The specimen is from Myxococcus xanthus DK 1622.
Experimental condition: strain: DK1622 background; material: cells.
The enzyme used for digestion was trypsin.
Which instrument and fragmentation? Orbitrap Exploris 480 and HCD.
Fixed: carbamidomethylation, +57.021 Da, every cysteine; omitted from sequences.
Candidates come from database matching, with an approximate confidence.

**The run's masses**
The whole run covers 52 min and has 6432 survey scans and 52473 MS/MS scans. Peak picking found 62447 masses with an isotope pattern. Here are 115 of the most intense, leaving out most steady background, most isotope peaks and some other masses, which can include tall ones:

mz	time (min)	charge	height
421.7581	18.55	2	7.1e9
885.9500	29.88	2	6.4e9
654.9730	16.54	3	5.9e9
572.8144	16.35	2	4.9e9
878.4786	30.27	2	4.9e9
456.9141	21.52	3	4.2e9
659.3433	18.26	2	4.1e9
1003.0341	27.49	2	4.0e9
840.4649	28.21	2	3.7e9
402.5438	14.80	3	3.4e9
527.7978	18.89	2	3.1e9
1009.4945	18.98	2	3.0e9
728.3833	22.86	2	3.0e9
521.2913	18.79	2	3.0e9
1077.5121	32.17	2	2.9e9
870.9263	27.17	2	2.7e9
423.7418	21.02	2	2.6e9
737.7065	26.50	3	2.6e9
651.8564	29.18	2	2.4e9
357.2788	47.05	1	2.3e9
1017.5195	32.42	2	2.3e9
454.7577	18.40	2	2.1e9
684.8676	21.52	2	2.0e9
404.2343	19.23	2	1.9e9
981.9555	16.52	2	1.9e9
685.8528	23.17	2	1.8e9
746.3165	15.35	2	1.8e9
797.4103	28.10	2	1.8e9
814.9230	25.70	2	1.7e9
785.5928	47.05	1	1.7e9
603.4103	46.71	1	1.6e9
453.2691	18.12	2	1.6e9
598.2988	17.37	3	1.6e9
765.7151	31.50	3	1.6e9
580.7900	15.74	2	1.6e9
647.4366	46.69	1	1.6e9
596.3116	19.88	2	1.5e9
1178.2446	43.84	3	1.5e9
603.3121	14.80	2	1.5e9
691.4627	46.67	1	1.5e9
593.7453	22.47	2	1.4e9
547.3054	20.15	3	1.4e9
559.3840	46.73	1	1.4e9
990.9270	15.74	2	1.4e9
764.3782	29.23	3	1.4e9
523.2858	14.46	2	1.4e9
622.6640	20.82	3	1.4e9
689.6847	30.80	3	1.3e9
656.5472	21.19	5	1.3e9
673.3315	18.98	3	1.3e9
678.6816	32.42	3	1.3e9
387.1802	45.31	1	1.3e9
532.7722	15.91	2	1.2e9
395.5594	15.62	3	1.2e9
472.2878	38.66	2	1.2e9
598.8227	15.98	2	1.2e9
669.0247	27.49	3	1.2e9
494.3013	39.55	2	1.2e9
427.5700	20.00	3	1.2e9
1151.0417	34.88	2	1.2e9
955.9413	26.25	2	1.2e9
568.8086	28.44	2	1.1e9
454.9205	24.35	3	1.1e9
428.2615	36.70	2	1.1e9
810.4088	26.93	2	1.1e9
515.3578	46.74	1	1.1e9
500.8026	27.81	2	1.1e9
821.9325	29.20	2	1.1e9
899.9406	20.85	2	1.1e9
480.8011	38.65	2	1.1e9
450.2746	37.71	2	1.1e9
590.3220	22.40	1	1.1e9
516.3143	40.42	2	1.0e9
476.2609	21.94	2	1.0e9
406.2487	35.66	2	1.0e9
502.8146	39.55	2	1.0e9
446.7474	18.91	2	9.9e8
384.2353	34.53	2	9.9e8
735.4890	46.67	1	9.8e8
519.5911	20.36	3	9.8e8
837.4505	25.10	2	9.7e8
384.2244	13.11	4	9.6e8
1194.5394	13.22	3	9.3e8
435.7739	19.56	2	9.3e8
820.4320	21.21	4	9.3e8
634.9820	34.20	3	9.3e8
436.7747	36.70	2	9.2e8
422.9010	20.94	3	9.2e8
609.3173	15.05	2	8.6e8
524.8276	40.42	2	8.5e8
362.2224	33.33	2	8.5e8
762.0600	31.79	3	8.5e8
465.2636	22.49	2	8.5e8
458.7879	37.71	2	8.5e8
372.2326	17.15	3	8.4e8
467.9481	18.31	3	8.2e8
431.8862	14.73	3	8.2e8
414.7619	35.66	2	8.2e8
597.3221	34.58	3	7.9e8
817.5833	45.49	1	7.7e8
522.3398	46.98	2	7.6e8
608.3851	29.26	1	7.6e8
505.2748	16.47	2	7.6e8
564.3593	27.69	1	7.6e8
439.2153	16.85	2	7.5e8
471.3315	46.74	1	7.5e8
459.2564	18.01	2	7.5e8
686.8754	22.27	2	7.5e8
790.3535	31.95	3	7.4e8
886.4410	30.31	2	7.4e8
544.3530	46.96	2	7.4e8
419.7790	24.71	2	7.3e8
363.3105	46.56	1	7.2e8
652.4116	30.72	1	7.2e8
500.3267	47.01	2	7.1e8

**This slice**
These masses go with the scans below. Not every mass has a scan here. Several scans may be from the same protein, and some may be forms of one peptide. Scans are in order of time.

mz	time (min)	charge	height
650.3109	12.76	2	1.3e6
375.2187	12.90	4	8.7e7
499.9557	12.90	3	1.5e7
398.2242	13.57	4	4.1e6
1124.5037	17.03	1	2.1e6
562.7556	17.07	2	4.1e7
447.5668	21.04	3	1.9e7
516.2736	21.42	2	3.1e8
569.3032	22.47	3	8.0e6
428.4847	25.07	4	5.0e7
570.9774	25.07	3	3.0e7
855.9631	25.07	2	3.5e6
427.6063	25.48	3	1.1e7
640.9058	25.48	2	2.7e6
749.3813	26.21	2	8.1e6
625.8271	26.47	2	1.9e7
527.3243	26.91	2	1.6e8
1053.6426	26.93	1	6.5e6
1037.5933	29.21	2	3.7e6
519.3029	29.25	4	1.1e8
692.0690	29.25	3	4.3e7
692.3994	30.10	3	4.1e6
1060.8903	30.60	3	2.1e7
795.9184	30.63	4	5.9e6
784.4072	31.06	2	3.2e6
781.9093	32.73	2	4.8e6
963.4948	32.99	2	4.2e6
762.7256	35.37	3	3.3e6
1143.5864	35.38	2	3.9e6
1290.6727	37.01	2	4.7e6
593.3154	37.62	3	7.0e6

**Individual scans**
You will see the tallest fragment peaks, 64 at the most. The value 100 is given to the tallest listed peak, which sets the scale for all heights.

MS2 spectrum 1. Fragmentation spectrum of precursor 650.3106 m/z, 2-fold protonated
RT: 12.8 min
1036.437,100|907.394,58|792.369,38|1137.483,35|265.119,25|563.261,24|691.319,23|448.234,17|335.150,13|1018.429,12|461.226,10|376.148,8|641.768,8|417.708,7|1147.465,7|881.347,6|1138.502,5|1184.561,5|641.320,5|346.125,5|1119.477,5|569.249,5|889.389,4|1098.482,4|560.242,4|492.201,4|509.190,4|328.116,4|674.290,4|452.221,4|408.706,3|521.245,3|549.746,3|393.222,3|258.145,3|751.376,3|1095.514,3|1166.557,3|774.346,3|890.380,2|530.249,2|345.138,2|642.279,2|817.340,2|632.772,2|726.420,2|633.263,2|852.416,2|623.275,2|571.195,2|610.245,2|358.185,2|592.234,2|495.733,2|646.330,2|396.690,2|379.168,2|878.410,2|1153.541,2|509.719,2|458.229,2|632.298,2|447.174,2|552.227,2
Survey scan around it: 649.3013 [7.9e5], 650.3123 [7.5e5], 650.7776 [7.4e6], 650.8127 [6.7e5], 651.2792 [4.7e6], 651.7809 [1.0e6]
Proposed peptides: no reliable match
Several fragments fit a peptide of similar m/z: YTEDTQDLCR [z=2] - b2 265.119, y2 335.150, y3 448.234, b4 509.190, y4 563.261, y5 691.319, y6 792.369, y7 907.394, y8 1036.437, y9 1137.483

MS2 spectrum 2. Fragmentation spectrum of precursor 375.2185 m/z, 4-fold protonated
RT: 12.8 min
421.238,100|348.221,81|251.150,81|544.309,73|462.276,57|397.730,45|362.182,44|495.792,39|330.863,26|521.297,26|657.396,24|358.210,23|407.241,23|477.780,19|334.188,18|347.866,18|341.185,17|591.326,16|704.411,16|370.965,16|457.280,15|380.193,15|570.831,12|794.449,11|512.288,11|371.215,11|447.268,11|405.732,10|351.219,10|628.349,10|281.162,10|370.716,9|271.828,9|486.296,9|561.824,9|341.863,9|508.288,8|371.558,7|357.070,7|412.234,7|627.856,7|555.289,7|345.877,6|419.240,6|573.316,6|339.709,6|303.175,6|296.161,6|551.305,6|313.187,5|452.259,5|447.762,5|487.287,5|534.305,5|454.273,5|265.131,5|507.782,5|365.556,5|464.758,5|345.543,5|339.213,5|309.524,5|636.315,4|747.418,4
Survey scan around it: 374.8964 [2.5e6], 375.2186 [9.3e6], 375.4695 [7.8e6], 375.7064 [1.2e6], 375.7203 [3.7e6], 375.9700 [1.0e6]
Proposed peptides:
1. HLEKPVHISVNPK - firm
Labelled peaks:
358.210 → y3
457.280 → y4
544.309 → y5
657.396 → y6
794.449 → y7
397.730 → y7++
447.268 → y8++
495.792 → y9++
330.863 → y9+++
454.273 → y12+++
251.150 → b2
380.193 → b3
508.288 → b4
303.175 → b5++
704.411 → b6
421.238 → b7++
281.162 → b7+++
477.780 → b8++
521.297 → b9++
347.866 → b9+++
570.831 → b10++
627.856 → b11++
341.185 → y3-NH3
362.182 → b3-H2O
412.234 → b7-H2O++
512.288 → b9-H2O++
561.824 → b10-H2O++
370.716 → precursor-H2O++++
370.965 → precursor-NH3++++
334.188 → internal PVH
534.305 → internal PVHIS
371.215 → precursor-NH3++++ iso1

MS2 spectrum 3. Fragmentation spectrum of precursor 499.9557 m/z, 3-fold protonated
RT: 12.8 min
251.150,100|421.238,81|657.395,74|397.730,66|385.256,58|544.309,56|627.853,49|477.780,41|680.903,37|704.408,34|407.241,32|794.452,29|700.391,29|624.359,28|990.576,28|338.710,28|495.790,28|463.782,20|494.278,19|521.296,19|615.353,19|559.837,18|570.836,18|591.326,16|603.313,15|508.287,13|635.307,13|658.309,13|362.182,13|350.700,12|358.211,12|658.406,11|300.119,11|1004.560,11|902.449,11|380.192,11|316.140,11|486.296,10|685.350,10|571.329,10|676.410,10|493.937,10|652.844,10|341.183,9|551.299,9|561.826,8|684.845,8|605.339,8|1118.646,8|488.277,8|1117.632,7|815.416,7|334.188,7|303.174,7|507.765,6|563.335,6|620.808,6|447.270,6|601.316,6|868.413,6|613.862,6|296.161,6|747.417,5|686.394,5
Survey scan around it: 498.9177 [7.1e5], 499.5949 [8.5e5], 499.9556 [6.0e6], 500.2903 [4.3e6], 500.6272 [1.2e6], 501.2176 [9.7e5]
Same neutral mass as scan 2, in a different charge state and at about the same time. The peaks in common include scan 2's b10++, b11++, y3, y5, y6, y7, y7++ and y9++.
Proposed peptides:
1. HLEKPVHISVNPK - firm
Labelled peaks:
358.211 → y3
544.309 → y5
657.395 → y6
794.452 → y7
397.730 → y7++
990.576 → y9
495.790 → y9++
559.837 → y10++
624.359 → y11++
680.903 → y12++
251.150 → b2
380.192 → b3
508.287 → b4
605.339 → b5
303.174 → b5++
704.408 → b6
421.238 → b7++
477.780 → b8++
521.296 → b9++
570.836 → b10++
627.853 → b11++
341.183 → y3-NH3
615.353 → y11-H2O++
362.182 → b3-H2O
686.394 → b6-H2O
561.826 → b10-H2O++
676.410 → a6
494.278 → precursor-NH3+++
334.188 → internal PVH
447.270 → internal PVHI

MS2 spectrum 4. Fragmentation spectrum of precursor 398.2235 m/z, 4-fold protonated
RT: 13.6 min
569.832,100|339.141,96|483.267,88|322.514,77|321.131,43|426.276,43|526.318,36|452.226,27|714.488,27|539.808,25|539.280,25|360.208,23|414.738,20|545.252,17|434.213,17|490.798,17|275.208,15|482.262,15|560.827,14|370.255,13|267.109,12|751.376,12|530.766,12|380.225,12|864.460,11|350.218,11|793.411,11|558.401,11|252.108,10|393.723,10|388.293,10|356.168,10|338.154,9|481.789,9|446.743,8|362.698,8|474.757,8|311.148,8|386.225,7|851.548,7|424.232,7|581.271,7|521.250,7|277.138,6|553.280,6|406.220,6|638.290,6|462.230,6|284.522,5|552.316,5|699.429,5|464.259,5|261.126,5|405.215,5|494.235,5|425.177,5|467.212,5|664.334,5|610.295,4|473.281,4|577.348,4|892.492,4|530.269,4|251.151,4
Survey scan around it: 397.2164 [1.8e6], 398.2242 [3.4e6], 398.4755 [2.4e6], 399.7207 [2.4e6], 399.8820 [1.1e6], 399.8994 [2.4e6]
Proposed peptides:
1. HGGSISAEHGVGLLKK - firm
Labelled peaks:
275.208 → y2
388.293 → y3
558.401 → y5
714.488 → y7
851.548 → y8
426.276 → y8++
284.522 → y8+++
490.798 → y9++
526.318 → y10++
569.832 → y11++
380.225 → y11+++
252.108 → b3
339.141 → b4
452.226 → b5
610.295 → b7
467.212 → b10++
545.252 → b12++
481.789 → y9-H2O++
560.827 → y11-H2O++
321.131 → b4-H2O
434.213 → b5-H2O
521.250 → b6-H2O
261.126 → b6-H2O++
311.148 → a4
424.232 → a5
393.723 → precursor-H2O++++
267.109 → internal EH
425.177 → internal SAEH

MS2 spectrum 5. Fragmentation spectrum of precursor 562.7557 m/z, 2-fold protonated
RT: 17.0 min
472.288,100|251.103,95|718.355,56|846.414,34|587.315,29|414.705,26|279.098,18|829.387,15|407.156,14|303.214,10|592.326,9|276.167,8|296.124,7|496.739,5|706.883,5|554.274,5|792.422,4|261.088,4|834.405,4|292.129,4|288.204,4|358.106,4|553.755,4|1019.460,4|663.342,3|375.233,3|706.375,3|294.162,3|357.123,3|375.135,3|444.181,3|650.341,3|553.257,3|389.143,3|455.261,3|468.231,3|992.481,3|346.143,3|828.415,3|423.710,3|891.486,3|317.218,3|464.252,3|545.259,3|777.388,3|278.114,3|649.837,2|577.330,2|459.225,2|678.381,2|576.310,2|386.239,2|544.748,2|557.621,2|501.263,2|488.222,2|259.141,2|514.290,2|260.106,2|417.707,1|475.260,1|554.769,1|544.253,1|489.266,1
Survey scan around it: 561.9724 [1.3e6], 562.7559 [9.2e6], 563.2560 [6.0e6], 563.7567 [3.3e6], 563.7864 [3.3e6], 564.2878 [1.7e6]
Proposed peptides:
1. DYQMDPVTR - firm
Labelled peaks:
276.167 → y2
375.233 → y3
472.288 → y4
587.315 → y5
294.162 → y5++
718.355 → y6
846.414 → y7
423.710 → y7++
279.098 → b2
407.156 → b3
259.141 → y2-NH3
455.261 → y4-NH3
829.387 → y7-NH3
414.705 → y7-H2O++
261.088 → b2-H2O
389.143 → b3-H2O
251.103 → a2
553.755 → precursor-H2O++
260.106 → internal QM
292.129 → internal YQ
375.135 → internal QMD

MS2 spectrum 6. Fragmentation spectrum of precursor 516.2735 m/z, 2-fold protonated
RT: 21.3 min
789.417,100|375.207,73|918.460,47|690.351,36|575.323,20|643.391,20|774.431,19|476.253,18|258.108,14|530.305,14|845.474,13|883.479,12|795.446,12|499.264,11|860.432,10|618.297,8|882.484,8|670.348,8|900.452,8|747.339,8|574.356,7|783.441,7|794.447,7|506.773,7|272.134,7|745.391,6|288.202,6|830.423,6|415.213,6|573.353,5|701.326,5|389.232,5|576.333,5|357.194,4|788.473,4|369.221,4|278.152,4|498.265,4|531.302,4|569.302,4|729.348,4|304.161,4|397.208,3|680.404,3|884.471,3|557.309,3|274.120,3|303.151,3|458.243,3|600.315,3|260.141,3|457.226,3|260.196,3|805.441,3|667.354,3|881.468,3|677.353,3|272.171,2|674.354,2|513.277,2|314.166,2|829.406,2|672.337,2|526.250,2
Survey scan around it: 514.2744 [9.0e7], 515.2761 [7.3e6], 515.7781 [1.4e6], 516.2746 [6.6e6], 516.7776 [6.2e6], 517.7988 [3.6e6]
Proposed peptides:
1. IEVDVTPMK - firm
Labelled peaks:
278.152 → y2
375.207 → y3
476.253 → y4
575.323 → y5
690.351 → y6
789.417 → y7
918.460 → y8
457.226 → b4
260.141 → y2-H2O
357.194 → y3-H2O
458.243 → y4-H2O
557.309 → y5-H2O
672.337 → y6-H2O
900.452 → y8-H2O

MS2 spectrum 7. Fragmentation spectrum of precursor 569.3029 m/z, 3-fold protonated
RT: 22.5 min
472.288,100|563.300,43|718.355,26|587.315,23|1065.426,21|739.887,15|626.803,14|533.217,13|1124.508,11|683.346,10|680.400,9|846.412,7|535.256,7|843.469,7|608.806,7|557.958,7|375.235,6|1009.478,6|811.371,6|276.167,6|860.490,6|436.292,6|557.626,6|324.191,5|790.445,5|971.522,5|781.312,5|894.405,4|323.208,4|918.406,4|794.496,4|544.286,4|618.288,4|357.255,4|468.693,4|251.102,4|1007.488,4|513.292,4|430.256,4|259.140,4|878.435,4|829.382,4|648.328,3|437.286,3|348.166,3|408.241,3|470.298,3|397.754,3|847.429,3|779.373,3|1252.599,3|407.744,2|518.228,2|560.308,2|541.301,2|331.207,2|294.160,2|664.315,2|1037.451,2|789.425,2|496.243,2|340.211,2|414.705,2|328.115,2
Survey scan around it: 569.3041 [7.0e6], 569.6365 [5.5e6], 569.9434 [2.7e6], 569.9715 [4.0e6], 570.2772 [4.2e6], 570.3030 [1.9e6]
Compared with scan 5, this peptide measures about 581.39 Da heavier. The peaks in common include scan 5's y2, y3, y4, y5, y5++, y6 and y7. Moved by the same mass: scan 5's b2 to 860.490 (b7 here).
Proposed peptides:
1. QVLLKDYQMDPVTR - firm
Labelled peaks:
276.167 → y2
375.235 → y3
472.288 → y4
587.315 → y5
294.160 → y5++
718.355 → y6
846.412 → y7
1009.478 → y8
1124.508 → y9
1252.599 → y10
626.803 → y10++
683.346 → y11++
739.887 → y12++
789.425 → y13++
860.490 → b7
259.140 → y2-NH3
829.382 → y7-NH3
414.705 → y7-H2O++
618.288 → y10-NH3++
323.208 → b3-H2O
324.191 → b3-NH3
436.292 → b4-H2O
680.400 → b6-NH3
340.211 → b6-H2O++
843.469 → b7-NH3
971.522 → b8-NH3
608.806 → b10-H2O++
563.300 → precursor-H2O+++
470.298 → internal LLKD

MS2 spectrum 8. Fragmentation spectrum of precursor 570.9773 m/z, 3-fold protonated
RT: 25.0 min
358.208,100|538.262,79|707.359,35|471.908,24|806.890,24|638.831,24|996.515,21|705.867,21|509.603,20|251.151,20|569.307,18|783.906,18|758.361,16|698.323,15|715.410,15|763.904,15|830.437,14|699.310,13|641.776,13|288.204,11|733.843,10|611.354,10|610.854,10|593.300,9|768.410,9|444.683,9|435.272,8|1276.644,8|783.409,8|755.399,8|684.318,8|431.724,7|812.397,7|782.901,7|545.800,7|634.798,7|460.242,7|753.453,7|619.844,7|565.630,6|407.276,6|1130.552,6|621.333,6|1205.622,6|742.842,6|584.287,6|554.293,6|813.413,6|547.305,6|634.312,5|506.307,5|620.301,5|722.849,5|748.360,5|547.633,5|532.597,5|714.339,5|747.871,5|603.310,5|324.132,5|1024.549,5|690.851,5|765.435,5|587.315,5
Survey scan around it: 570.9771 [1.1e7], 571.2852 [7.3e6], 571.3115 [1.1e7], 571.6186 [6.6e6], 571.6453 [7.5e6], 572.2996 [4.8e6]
Proposed peptides:
1. AILHADFLDVRPTDK - firm
Labelled peaks:
460.242 → y4
715.410 → y6
358.208 → y6++
830.437 → y7
545.800 → y9++
1205.622 → y10
603.310 → y10++
1276.644 → y11
638.831 → y11++
707.359 → y12++
471.908 → y12+++
763.904 → y13++
509.603 → y13+++
435.272 → b4
506.307 → b5
621.333 → b6
768.410 → b7
996.515 → b9
782.901 → b14++
813.413 → y7-NH3
407.276 → a4
324.132 → internal HAD
783.409 → b14++ iso1

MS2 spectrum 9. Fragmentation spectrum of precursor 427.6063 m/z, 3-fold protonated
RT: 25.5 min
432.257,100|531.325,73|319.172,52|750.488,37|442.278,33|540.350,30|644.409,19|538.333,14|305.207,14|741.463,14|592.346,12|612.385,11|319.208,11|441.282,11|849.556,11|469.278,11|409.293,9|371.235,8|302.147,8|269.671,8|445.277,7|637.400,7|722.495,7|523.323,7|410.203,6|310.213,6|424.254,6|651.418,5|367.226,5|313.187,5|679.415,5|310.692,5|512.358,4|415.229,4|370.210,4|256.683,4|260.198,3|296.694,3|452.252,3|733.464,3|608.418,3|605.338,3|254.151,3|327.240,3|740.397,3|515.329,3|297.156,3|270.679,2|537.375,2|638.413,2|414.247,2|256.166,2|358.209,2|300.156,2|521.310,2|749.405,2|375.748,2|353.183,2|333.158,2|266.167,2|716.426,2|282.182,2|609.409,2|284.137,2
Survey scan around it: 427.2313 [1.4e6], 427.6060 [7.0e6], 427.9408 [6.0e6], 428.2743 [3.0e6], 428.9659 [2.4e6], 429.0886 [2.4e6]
Proposed peptides:
1. VKVNVPLVLSGR - firm
Labelled peaks:
319.172 → y3
432.257 → y4
531.325 → y5
266.167 → y5++
644.409 → y6
741.463 → y7
371.235 → y7++
327.240 → b3
441.282 → b4
540.350 → b5
270.679 → b5++
637.400 → b6
319.208 → b6++
750.488 → b7
375.748 → b7++
849.556 → b8
302.147 → y3-NH3
414.247 → y4-H2O
415.229 → y4-NH3
469.278 → y9-NH3++
310.213 → b3-NH3
424.254 → b4-NH3
523.323 → b5-NH3
310.692 → b6-NH3++
733.464 → b7-NH3
512.358 → a5
609.409 → a6
722.495 → a7
313.187 → internal VNV

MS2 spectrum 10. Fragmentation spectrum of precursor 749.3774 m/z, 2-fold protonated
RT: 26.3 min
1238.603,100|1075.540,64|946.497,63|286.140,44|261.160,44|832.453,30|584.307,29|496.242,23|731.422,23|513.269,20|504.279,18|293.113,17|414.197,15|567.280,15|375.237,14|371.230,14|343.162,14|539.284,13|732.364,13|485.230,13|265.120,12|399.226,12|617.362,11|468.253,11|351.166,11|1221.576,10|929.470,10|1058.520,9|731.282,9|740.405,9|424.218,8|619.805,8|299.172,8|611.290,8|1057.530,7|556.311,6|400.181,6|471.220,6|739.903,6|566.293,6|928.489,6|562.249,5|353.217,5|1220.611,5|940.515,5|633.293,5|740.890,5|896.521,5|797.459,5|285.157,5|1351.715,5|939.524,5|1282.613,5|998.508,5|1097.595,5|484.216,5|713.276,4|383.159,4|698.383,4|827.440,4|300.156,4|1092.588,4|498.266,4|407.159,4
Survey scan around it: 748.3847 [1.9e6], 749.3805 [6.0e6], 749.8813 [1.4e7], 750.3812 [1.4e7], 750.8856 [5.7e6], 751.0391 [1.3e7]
Proposed peptides: not identified
Several fragments fit a peptide of similar m/z: FLYENTNLESIR [z=2] - b2 261.160, y3 375.237, y4 504.279, y5 617.362, y7 832.453, y8 946.497, y9 1075.540, y10 1238.603

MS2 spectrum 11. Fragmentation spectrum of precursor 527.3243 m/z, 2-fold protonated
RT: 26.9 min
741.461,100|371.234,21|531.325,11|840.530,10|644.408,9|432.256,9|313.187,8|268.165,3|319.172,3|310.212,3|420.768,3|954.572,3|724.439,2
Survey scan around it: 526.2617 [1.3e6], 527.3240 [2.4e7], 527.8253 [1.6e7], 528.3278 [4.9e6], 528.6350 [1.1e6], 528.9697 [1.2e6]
Against scan 9, this peptide measures about 227.16 Da lighter. Shared peaks include scan 9's y3, y4, y5, y6, y7 and y7++. Moved by the same mass: scan 9's b5 to 313.187 (b3 here).
Proposed peptides:
1. VNVPLVLSGR - firm
Labelled peaks:
319.172 → y3
432.256 → y4
531.325 → y5
644.408 → y6
741.461 → y7
371.234 → y7++
840.530 → y8
420.768 → y8++
954.572 → y9
313.187 → b3
724.439 → y7-NH3
310.212 → internal VPL

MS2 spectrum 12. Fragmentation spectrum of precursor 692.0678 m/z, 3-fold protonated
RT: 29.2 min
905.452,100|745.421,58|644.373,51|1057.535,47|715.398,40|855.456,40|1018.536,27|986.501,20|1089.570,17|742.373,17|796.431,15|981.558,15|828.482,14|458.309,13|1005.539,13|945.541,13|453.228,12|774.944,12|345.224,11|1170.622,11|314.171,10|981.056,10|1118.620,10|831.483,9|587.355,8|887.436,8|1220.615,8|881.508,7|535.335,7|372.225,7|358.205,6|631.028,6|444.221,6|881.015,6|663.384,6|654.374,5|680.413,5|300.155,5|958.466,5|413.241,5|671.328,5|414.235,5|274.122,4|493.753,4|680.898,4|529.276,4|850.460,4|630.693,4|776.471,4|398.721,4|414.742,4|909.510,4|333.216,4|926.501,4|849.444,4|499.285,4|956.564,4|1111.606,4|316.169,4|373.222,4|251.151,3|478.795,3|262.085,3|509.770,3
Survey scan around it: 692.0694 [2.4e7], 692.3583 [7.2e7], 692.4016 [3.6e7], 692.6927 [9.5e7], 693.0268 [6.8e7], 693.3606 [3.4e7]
Proposed peptides:
1. IAEVLHINDLKLPEGVSVK - firm
Labelled peaks:
333.216 → y3
715.398 → y7
358.205 → y7++
828.482 → y8
414.742 → y8++
956.564 → y9
478.795 → y9++
535.335 → y10++
774.944 → y14++
831.483 → y15++
881.015 → y16++
945.541 → y17++
630.693 → y17+++
981.056 → y18++
654.374 → y18+++
314.171 → b3
413.241 → b4
663.384 → b6
776.471 → b7
1005.539 → b9
1118.620 → b10
680.413 → b12++
300.155 → internal AEV
631.028 → y17+++ iso1
881.508 → y16++ iso1
981.558 → y18++ iso1
Likely also present: GKVVDGDAIMAICTGELVAR [z=3] - y3 345.224, y4 458.309, b5 499.285, y5 587.355, y6 644.373, b8 742.373, y7 745.421, b9 855.456, y8 905.452, b10 986.501, y9 1018.536, b11 1057.535, y10 1089.570, b12 1170.622, y11 1220.615

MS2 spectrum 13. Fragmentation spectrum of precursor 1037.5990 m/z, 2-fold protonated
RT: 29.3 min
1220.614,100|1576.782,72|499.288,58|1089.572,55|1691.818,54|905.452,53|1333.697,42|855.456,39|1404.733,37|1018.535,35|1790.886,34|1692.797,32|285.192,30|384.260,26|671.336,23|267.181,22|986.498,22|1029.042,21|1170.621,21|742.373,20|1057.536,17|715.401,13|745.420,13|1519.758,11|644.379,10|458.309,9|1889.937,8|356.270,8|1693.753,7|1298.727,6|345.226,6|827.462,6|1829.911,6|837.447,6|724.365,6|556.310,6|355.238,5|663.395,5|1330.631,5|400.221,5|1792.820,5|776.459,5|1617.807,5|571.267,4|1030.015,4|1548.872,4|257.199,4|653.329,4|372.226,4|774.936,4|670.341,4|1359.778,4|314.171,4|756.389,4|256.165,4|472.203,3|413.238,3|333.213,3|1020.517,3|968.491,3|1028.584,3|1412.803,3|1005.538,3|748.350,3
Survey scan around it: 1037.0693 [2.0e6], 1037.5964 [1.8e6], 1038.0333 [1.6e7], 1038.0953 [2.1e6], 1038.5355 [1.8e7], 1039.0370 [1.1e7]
The same neutral mass as scan 12, in a different charge state and at about the same time. Recurring here: that scan's b3, b4, b6, b7, b9, y3, y7 and y14++.
Proposed peptides:
1. IAEVLHINDLKLPEGVSVK - good
Labelled peaks:
333.213 → y3
715.401 → y7
1298.727 → y12
1548.872 → y14
774.936 → y14++
314.171 → b3
413.238 → b4
663.395 → b6
776.459 → b7
1005.538 → b9
1359.778 → b12
1028.584 → precursor-H2O++
Likely also present: GKVVDGDAIMAICTGELVAR [z=2] - b3 285.192, y3 345.226, b4 384.260, y4 458.309, b5 499.288, b6 556.310, b7 671.336, b8 742.373, y7 745.420, b9 855.456, y8 905.452, b10 986.498, y9 1018.535, b11 1057.536, y10 1089.572, b12 1170.621, y11 1220.614, y12 1333.697, y13 1404.733, y14 1519.758, y15 1576.782, y17 1790.886, b18 1829.911, y18 1889.937

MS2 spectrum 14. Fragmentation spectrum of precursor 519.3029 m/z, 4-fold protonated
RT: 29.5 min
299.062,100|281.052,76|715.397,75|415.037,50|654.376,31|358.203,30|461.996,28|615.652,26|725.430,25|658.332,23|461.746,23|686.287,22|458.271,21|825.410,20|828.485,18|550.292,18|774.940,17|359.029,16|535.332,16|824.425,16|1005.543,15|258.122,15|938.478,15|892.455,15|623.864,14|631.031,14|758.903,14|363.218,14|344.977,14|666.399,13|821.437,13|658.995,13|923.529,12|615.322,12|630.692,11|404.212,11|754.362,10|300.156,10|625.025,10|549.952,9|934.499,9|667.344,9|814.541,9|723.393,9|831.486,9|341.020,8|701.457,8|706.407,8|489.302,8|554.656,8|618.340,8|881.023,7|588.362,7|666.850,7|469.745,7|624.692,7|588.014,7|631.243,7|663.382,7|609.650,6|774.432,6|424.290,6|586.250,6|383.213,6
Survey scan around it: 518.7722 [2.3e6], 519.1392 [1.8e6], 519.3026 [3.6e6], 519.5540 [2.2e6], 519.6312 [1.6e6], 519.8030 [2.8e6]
Same neutral mass as scan 12, at another charge and at about the same time. The peaks in common include scan 12's y7++, y8, y10++, y14++, y15++, y16++, y17+++ and y18+++.
Proposed peptides:
1. IAEVLHINDLKLPEGVSVK - firm
Labelled peaks:
489.302 → y5
618.340 → y6
715.397 → y7
358.203 → y7++
828.485 → y8
535.332 → y10++
706.407 → y13++
774.940 → y14++
831.486 → y15++
554.656 → y15+++
881.023 → y16++
630.692 → y17+++
654.376 → y18+++
663.382 → b6
1005.543 → b9
623.864 → b11++
300.156 → internal AEV
631.031 → y17+++ iso1

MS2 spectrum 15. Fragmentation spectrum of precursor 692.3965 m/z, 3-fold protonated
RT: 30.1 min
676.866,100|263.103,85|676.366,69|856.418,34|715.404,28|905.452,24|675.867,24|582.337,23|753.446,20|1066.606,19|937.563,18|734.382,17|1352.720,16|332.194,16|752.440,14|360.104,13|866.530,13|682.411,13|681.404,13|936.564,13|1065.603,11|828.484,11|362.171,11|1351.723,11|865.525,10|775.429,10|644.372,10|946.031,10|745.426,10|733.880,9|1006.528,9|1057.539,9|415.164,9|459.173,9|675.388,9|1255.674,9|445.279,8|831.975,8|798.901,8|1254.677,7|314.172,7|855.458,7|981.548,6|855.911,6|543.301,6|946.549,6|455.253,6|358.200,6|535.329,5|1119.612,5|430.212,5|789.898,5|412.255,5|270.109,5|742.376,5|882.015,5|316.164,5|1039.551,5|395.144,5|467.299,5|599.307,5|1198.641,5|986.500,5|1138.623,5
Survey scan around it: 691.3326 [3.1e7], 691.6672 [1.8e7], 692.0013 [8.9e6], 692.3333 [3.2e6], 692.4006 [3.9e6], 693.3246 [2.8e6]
Compared with scan 13, this peptide measures about 0.98 Da heavier. Shared peaks include scan 13's b3 and y7. Shifted by that mass, divided by the ion's charge: scan 13's b9 to 1006.528, y14++ to 775.429.
Proposed peptides:
1. IAEVLHIN(deam)DLKLPEGVSVK - good
Labelled peaks:
715.404 → y7
358.200 → y7++
828.484 → y8
535.329 → y10++
775.429 → y14++
831.975 → y15++
946.031 → y17++
981.548 → y18++
314.172 → b3
332.194 → b6++
1006.528 → b9
1119.612 → b10

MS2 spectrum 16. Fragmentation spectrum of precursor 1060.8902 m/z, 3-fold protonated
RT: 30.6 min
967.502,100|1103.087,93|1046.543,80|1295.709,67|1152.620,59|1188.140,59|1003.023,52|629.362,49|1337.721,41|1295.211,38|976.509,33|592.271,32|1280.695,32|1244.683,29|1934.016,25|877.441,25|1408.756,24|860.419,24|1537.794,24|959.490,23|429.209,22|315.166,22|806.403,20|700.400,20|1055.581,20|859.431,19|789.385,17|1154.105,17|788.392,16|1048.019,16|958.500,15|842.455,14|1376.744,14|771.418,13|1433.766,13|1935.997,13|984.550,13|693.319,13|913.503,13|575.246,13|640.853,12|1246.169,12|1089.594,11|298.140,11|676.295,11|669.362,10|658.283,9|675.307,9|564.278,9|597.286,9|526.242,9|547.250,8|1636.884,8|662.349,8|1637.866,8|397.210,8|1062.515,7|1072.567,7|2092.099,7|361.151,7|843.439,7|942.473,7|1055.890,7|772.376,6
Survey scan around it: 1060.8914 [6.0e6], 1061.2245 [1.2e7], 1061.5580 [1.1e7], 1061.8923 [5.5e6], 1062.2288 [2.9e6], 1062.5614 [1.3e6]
Proposed peptides:
1. TNVNYTLAVISAPEAVEAGPGAAAAAAAPAKDAK - firm
Labelled peaks:
629.362 → y6
700.400 → y7
913.503 → y10
984.550 → y11
1055.581 → y12
1280.695 → y15
640.853 → y15++
1337.721 → y16
669.362 → y16++
1408.756 → y17
1537.794 → y18
1636.884 → y19
1934.016 → y22
967.502 → y22++
1003.023 → y23++
2092.099 → y24
1046.543 → y24++
1103.087 → y25++
1152.620 → y26++
1188.140 → y27++
1244.683 → y28++
1295.211 → y29++
1376.744 → y30++
1433.766 → y31++
315.166 → b3
429.209 → b4
592.271 → b5
693.319 → b6
806.403 → b7
877.441 → b8
976.509 → b9
1089.594 → b10
298.140 → b3-NH3
575.246 → b5-NH3
675.307 → b6-H2O
676.295 → b6-NH3
788.392 → b7-H2O
789.385 → b7-NH3
859.431 → b8-H2O
860.419 → b8-NH3
958.500 → b9-H2O
959.490 → b9-NH3
1072.567 → b10-NH3
564.278 → a5
397.210 → internal PEAV
597.286 → internal PEAVEA
1295.709 → y29++ iso1

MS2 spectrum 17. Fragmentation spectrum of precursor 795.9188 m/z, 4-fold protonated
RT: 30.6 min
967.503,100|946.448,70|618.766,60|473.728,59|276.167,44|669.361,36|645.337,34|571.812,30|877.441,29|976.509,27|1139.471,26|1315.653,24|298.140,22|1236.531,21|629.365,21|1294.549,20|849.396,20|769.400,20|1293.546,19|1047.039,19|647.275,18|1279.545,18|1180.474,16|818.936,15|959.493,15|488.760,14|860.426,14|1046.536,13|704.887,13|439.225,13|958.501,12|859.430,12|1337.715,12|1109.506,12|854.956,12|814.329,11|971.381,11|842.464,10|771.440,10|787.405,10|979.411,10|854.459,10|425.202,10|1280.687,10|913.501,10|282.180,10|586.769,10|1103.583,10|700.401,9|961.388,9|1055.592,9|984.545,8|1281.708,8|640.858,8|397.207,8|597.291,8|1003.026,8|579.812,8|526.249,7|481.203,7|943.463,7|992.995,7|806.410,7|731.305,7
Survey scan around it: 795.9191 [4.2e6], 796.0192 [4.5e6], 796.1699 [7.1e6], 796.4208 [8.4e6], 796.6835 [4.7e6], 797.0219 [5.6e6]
Same neutral mass as scan 16, at another charge and at about the same time. Recurring here: that scan's y12, y15, y15++, y16, y16++, y22++, y23++ and y24++.
Proposed peptides:
1. TNVNYTLAVISAPEAVEAGPGAAAAAAAPAKDAK - firm
Labelled peaks:
629.365 → y6
700.401 → y7
771.440 → y8
842.464 → y9
913.501 → y10
984.545 → y11
1055.592 → y12
1280.687 → y15
640.858 → y15++
1337.715 → y16
669.361 → y16++
704.887 → y17++
769.400 → y18++
818.936 → y19++
854.459 → y20++
967.503 → y22++
645.337 → y22+++
1003.026 → y23++
1046.536 → y24++
806.410 → b7
877.441 → b8
976.509 → b9
298.140 → b3-NH3
859.430 → b8-H2O
860.426 → b8-NH3
958.501 → b9-H2O
959.493 → b9-NH3
397.207 → internal PEAV
526.249 → internal PEAVE
597.291 → internal PEAVEA
854.956 → y20++ iso1
1047.039 → y24++ iso1
Likely also present: ACEAEGLTFIGPPASAM(ox)DSMGEK [z=3] - b7 731.305, y9 971.381, y11 1139.471, y12 1236.531, y13 1293.546

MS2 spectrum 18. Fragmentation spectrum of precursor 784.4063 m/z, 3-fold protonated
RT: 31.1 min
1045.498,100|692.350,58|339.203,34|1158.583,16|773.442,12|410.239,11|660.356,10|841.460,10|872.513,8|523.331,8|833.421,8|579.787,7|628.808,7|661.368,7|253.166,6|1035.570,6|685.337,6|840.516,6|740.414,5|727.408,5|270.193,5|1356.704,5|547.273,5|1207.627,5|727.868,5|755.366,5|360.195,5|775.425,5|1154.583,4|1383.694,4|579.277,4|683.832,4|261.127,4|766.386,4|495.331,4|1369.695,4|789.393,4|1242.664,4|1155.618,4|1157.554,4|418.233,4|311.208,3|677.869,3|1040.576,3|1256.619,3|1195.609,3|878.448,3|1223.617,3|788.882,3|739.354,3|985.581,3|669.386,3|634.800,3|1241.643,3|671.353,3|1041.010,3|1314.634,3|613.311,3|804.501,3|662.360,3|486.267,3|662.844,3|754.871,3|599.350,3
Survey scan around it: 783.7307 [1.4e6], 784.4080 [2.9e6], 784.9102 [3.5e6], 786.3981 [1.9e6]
Proposed peptides:
1. LRPPFETPSECYVLLEAEAK with an M+2 precursor - good
Labelled peaks:
418.233 → y4
547.273 → y5
660.356 → y6
773.442 → y7
872.513 → y8
1035.570 → y9
1195.609 → y10
754.871 → y13++
270.193 → b2
740.414 → b6
841.460 → b7
1154.583 → b10
1314.634 → b11
739.354 → b12++
788.882 → b13++
253.166 → b2-NH3
755.366 → y13++ iso1

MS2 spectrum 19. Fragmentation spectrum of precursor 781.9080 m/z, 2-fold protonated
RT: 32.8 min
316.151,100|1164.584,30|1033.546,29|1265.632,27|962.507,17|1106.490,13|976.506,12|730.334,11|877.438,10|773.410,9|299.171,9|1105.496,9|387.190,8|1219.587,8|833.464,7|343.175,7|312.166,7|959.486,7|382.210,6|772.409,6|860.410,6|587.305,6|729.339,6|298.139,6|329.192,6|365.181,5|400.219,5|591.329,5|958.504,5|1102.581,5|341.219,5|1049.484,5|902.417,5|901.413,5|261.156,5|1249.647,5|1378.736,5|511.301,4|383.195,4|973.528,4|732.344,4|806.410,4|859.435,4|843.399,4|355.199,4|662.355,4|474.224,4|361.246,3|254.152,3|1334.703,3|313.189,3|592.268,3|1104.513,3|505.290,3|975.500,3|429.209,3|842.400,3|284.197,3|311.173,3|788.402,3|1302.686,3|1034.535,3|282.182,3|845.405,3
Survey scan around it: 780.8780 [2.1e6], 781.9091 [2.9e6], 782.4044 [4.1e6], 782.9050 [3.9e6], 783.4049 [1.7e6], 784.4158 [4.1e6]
Against scan 17, the neutral mass is about 1617.84 Da lighter. Shared peaks include that scan's b7, b8 and b9.
Proposed peptides:
1. TNVNYTLAVISAPEA - firm
Labelled peaks:
316.151 → y3
387.190 → y4
474.224 → y5
587.305 → y6
429.209 → b4
592.268 → b5
806.410 → b7
877.438 → b8
976.506 → b9
298.139 → b3-NH3
788.402 → b7-H2O
859.435 → b8-H2O
860.410 → b8-NH3
958.504 → b9-H2O
959.486 → b9-NH3
284.197 → internal LAV

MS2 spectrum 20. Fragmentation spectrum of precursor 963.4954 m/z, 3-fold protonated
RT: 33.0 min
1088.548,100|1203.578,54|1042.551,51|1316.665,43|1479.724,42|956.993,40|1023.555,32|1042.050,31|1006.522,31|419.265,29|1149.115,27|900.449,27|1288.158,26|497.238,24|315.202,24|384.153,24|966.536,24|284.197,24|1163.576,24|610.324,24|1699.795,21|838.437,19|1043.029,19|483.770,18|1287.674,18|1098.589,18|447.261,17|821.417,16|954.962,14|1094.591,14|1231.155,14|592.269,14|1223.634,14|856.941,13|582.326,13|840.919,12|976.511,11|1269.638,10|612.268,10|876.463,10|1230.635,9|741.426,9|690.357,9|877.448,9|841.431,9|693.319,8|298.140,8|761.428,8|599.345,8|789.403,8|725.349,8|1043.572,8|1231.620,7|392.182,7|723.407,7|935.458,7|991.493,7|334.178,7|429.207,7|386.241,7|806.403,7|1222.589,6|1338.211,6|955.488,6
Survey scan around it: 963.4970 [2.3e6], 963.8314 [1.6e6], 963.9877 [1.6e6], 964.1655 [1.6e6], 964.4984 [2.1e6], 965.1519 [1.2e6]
Against scan 17, the neutral mass is about 292.18 Da lighter. Shared peaks include that scan's b7, b8 and b9. Moved by the same mass, divided by the ion's charge: scan 17's y22++ to 821.417 (y19++ here), y23++ to 856.941 (y20++ here), y24++ to 900.449 (y21++ here).
Proposed peptides:
1. TNVNYTLAVISAPEAVEAGPGAAAAAAAPAK with a sodium ion in place of a proton (+21.982 Da); the site is not settled - good
Labelled peaks:
315.202 → y3
386.241 → y4
599.345 → y7
741.426 → y9
966.536 → y12
483.770 → y12++
1023.555 → y13
1094.591 → y14
1223.634 → y15
821.417 → y19++
856.941 → y20++
900.449 → y21++
956.993 → y22++
1006.522 → y23++
1042.050 → y24++
1098.589 → y25++
1149.115 → y26++
1230.635 → y27++
1287.674 → y28++
429.207 → b4
592.269 → b5
693.319 → b6
806.403 → b7
877.448 → b8
976.511 → b9
582.326 → y7-NH3
298.140 → b3-NH3
284.197 → internal LAV
1042.551 → y24++ iso1

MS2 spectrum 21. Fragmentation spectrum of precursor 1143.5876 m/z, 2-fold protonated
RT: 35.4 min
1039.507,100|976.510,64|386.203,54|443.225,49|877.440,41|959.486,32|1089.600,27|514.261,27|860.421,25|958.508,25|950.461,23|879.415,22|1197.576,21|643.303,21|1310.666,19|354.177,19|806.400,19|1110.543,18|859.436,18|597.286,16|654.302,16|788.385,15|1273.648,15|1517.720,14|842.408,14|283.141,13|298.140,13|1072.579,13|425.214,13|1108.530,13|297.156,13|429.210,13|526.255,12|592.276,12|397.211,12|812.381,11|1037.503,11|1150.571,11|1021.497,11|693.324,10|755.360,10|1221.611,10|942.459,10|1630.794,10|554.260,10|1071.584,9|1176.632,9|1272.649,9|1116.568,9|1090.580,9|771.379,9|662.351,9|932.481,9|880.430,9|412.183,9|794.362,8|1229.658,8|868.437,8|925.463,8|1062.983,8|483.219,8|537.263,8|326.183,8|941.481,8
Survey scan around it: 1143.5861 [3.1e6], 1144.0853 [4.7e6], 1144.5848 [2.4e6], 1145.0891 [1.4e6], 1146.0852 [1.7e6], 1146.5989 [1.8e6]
Compared with scan 19, this peptide measures about 723.36 Da heavier. Shared peaks include that scan's b4, b5, b7, b8 and b9. Shifted by that mass: that scan's y3 to 1039.507 (y12 here), y4 to 1110.543 (y13 here), y5 to 1197.576 (y14 here), y6 to 1310.666 (y15 here).
Proposed peptides:
1. TNVNYTLAVISAPEAVEAGPGAAA - firm
Labelled peaks:
386.203 → y5
443.225 → y6
514.261 → y7
643.303 → y8
942.459 → y11
1039.507 → y12
1110.543 → y13
1197.576 → y14
1310.666 → y15
429.210 → b4
592.276 → b5
693.324 → b6
806.400 → b7
877.440 → b8
976.510 → b9
1089.600 → b10
1176.632 → b11
1021.497 → y12-H2O
297.156 → b3-H2O
298.140 → b3-NH3
412.183 → b4-NH3
788.385 → b7-H2O
859.436 → b8-H2O
860.421 → b8-NH3
958.508 → b9-H2O
959.486 → b9-NH3
1071.584 → b10-H2O
1072.579 → b10-NH3
1229.658 → b12-H2O
283.141 → internal AGPG
397.211 → internal PEAV
526.255 → internal PEAVE
597.286 → internal PEAVEA

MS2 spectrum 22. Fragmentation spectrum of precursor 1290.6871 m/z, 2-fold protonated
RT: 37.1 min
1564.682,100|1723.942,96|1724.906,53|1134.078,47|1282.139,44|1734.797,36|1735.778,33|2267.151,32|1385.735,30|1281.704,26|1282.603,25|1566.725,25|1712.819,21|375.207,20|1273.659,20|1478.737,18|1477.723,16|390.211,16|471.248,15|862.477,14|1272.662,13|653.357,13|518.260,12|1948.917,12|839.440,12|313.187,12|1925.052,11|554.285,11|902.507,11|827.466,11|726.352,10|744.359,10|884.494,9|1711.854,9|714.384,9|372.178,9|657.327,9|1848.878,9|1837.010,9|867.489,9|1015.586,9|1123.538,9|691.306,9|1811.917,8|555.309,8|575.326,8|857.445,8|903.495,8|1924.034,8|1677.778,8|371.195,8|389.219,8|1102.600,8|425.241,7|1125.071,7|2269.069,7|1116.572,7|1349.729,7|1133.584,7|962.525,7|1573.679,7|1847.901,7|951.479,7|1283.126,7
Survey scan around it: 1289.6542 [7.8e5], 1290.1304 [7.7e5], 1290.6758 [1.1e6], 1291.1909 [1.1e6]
Proposed peptides:
1. EIEVWSLPGAIPEKIEVDVTPMK - good
Labelled peaks:
375.207 → y3
575.326 → y5
1385.735 → y12
1723.942 → y16
862.477 → y16++
1837.010 → y17
1924.034 → y18
962.525 → y18++
372.178 → b3
471.248 → b4
657.327 → b5
744.359 → b6
857.445 → b7
726.352 → b6-H2O
839.440 → b7-H2O
1925.052 → y18 iso1

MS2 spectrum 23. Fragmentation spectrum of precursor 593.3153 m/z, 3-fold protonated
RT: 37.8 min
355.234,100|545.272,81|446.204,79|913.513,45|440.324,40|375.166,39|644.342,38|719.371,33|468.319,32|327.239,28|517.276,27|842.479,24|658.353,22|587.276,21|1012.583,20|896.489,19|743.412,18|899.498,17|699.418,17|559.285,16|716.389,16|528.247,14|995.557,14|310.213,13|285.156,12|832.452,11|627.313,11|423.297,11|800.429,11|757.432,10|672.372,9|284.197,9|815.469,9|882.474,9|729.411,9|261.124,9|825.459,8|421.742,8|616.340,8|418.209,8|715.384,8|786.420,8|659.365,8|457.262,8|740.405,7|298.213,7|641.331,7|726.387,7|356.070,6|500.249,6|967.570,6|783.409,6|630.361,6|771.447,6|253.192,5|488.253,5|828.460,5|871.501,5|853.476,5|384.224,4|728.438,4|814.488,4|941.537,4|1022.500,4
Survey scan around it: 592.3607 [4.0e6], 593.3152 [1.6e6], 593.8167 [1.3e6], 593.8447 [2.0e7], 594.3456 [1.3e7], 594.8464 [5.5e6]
Proposed peptides: none found
Several fragments fit a peptide of similar m/z: GIALLPYNAVVG [z=2] - b4 355.234, b5 468.319, y7 719.371, b7 728.438, y8 832.452, b8 842.479, b9 913.513, b10 1012.583

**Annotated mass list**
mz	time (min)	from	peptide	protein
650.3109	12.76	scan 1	unlabelled	-
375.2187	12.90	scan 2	HLEKPVHISVNPK	rplY
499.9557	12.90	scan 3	HLEKPVHISVNPK	rplY
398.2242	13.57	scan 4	HGGSISAEHGVGLLKK	Oxidoreductase, FAD-binding (Q1CYP2)
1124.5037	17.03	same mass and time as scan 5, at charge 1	DYQMDPVTR	rplY
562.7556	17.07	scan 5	DYQMDPVTR	rplY
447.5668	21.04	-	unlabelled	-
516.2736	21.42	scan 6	IEVDVTPMK	rplY
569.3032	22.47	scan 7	QVLLKDYQMDPVTR	rplY
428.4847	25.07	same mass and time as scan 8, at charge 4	AILHADFLDVRPTDK	rplY
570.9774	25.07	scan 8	AILHADFLDVRPTDK	rplY
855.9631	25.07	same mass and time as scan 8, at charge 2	AILHADFLDVRPTDK	rplY
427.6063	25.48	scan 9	VKVNVPLVLSGR	rplY
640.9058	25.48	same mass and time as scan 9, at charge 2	VKVNVPLVLSGR	rplY
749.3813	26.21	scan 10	unlabelled	-
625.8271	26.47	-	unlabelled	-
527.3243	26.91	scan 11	VNVPLVLSGR	rplY
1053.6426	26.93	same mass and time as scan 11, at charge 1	VNVPLVLSGR	rplY
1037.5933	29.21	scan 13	IAEVLHINDLKLPEGVSVK	rplY
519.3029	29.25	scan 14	IAEVLHINDLKLPEGVSVK	rplY
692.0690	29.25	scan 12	IAEVLHINDLKLPEGVSVK	rplY
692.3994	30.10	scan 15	IAEVLHIN(deam)DLKLPEGVSVK	rplY
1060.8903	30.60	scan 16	TNVNYTLAVISAPEAVEAGPGAAAAAAAPAKDAK	rplY
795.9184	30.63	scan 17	TNVNYTLAVISAPEAVEAGPGAAAAAAAPAKDAK	rplY
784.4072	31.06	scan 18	LRPPFETPSECYVLLEAEAK with an M+2 precursor	Oxidoreductase, FAD-binding (Q1CYP2)
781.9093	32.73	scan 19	TNVNYTLAVISAPEA	rplY
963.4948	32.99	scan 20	TNVNYTLAVISAPEAVEAGPGAAAAAAAPAK, carrying a sodium ion in place of a proton (+21.982 Da) at an undetermined site	rplY
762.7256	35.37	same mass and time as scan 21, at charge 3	TNVNYTLAVISAPEAVEAGPGAAA	rplY
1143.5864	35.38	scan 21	TNVNYTLAVISAPEAVEAGPGAAA	rplY
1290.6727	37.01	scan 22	EIEVWSLPGAIPEKIEVDVTPMK	rplY
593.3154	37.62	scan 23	unlabelled	-

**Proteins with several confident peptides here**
- Scans 2, 3, 5, 6, 7, 8, 9, 11, 12, 13, 14, 15, 16, 17, 19, 20, 21 and 22: 13 peptides of Large ribosomal subunit protein bL25 (rplY, Q1D293). These scans cover residues 38-50, 76-116 and 132-207 of its 220 residues.
- Scans 4 and 18: 2 peptides of Oxidoreductase, FAD-binding (MXAN_6357, Q1CYP2). These scans cover residues 272-291 and 417-432 of its 468 residues.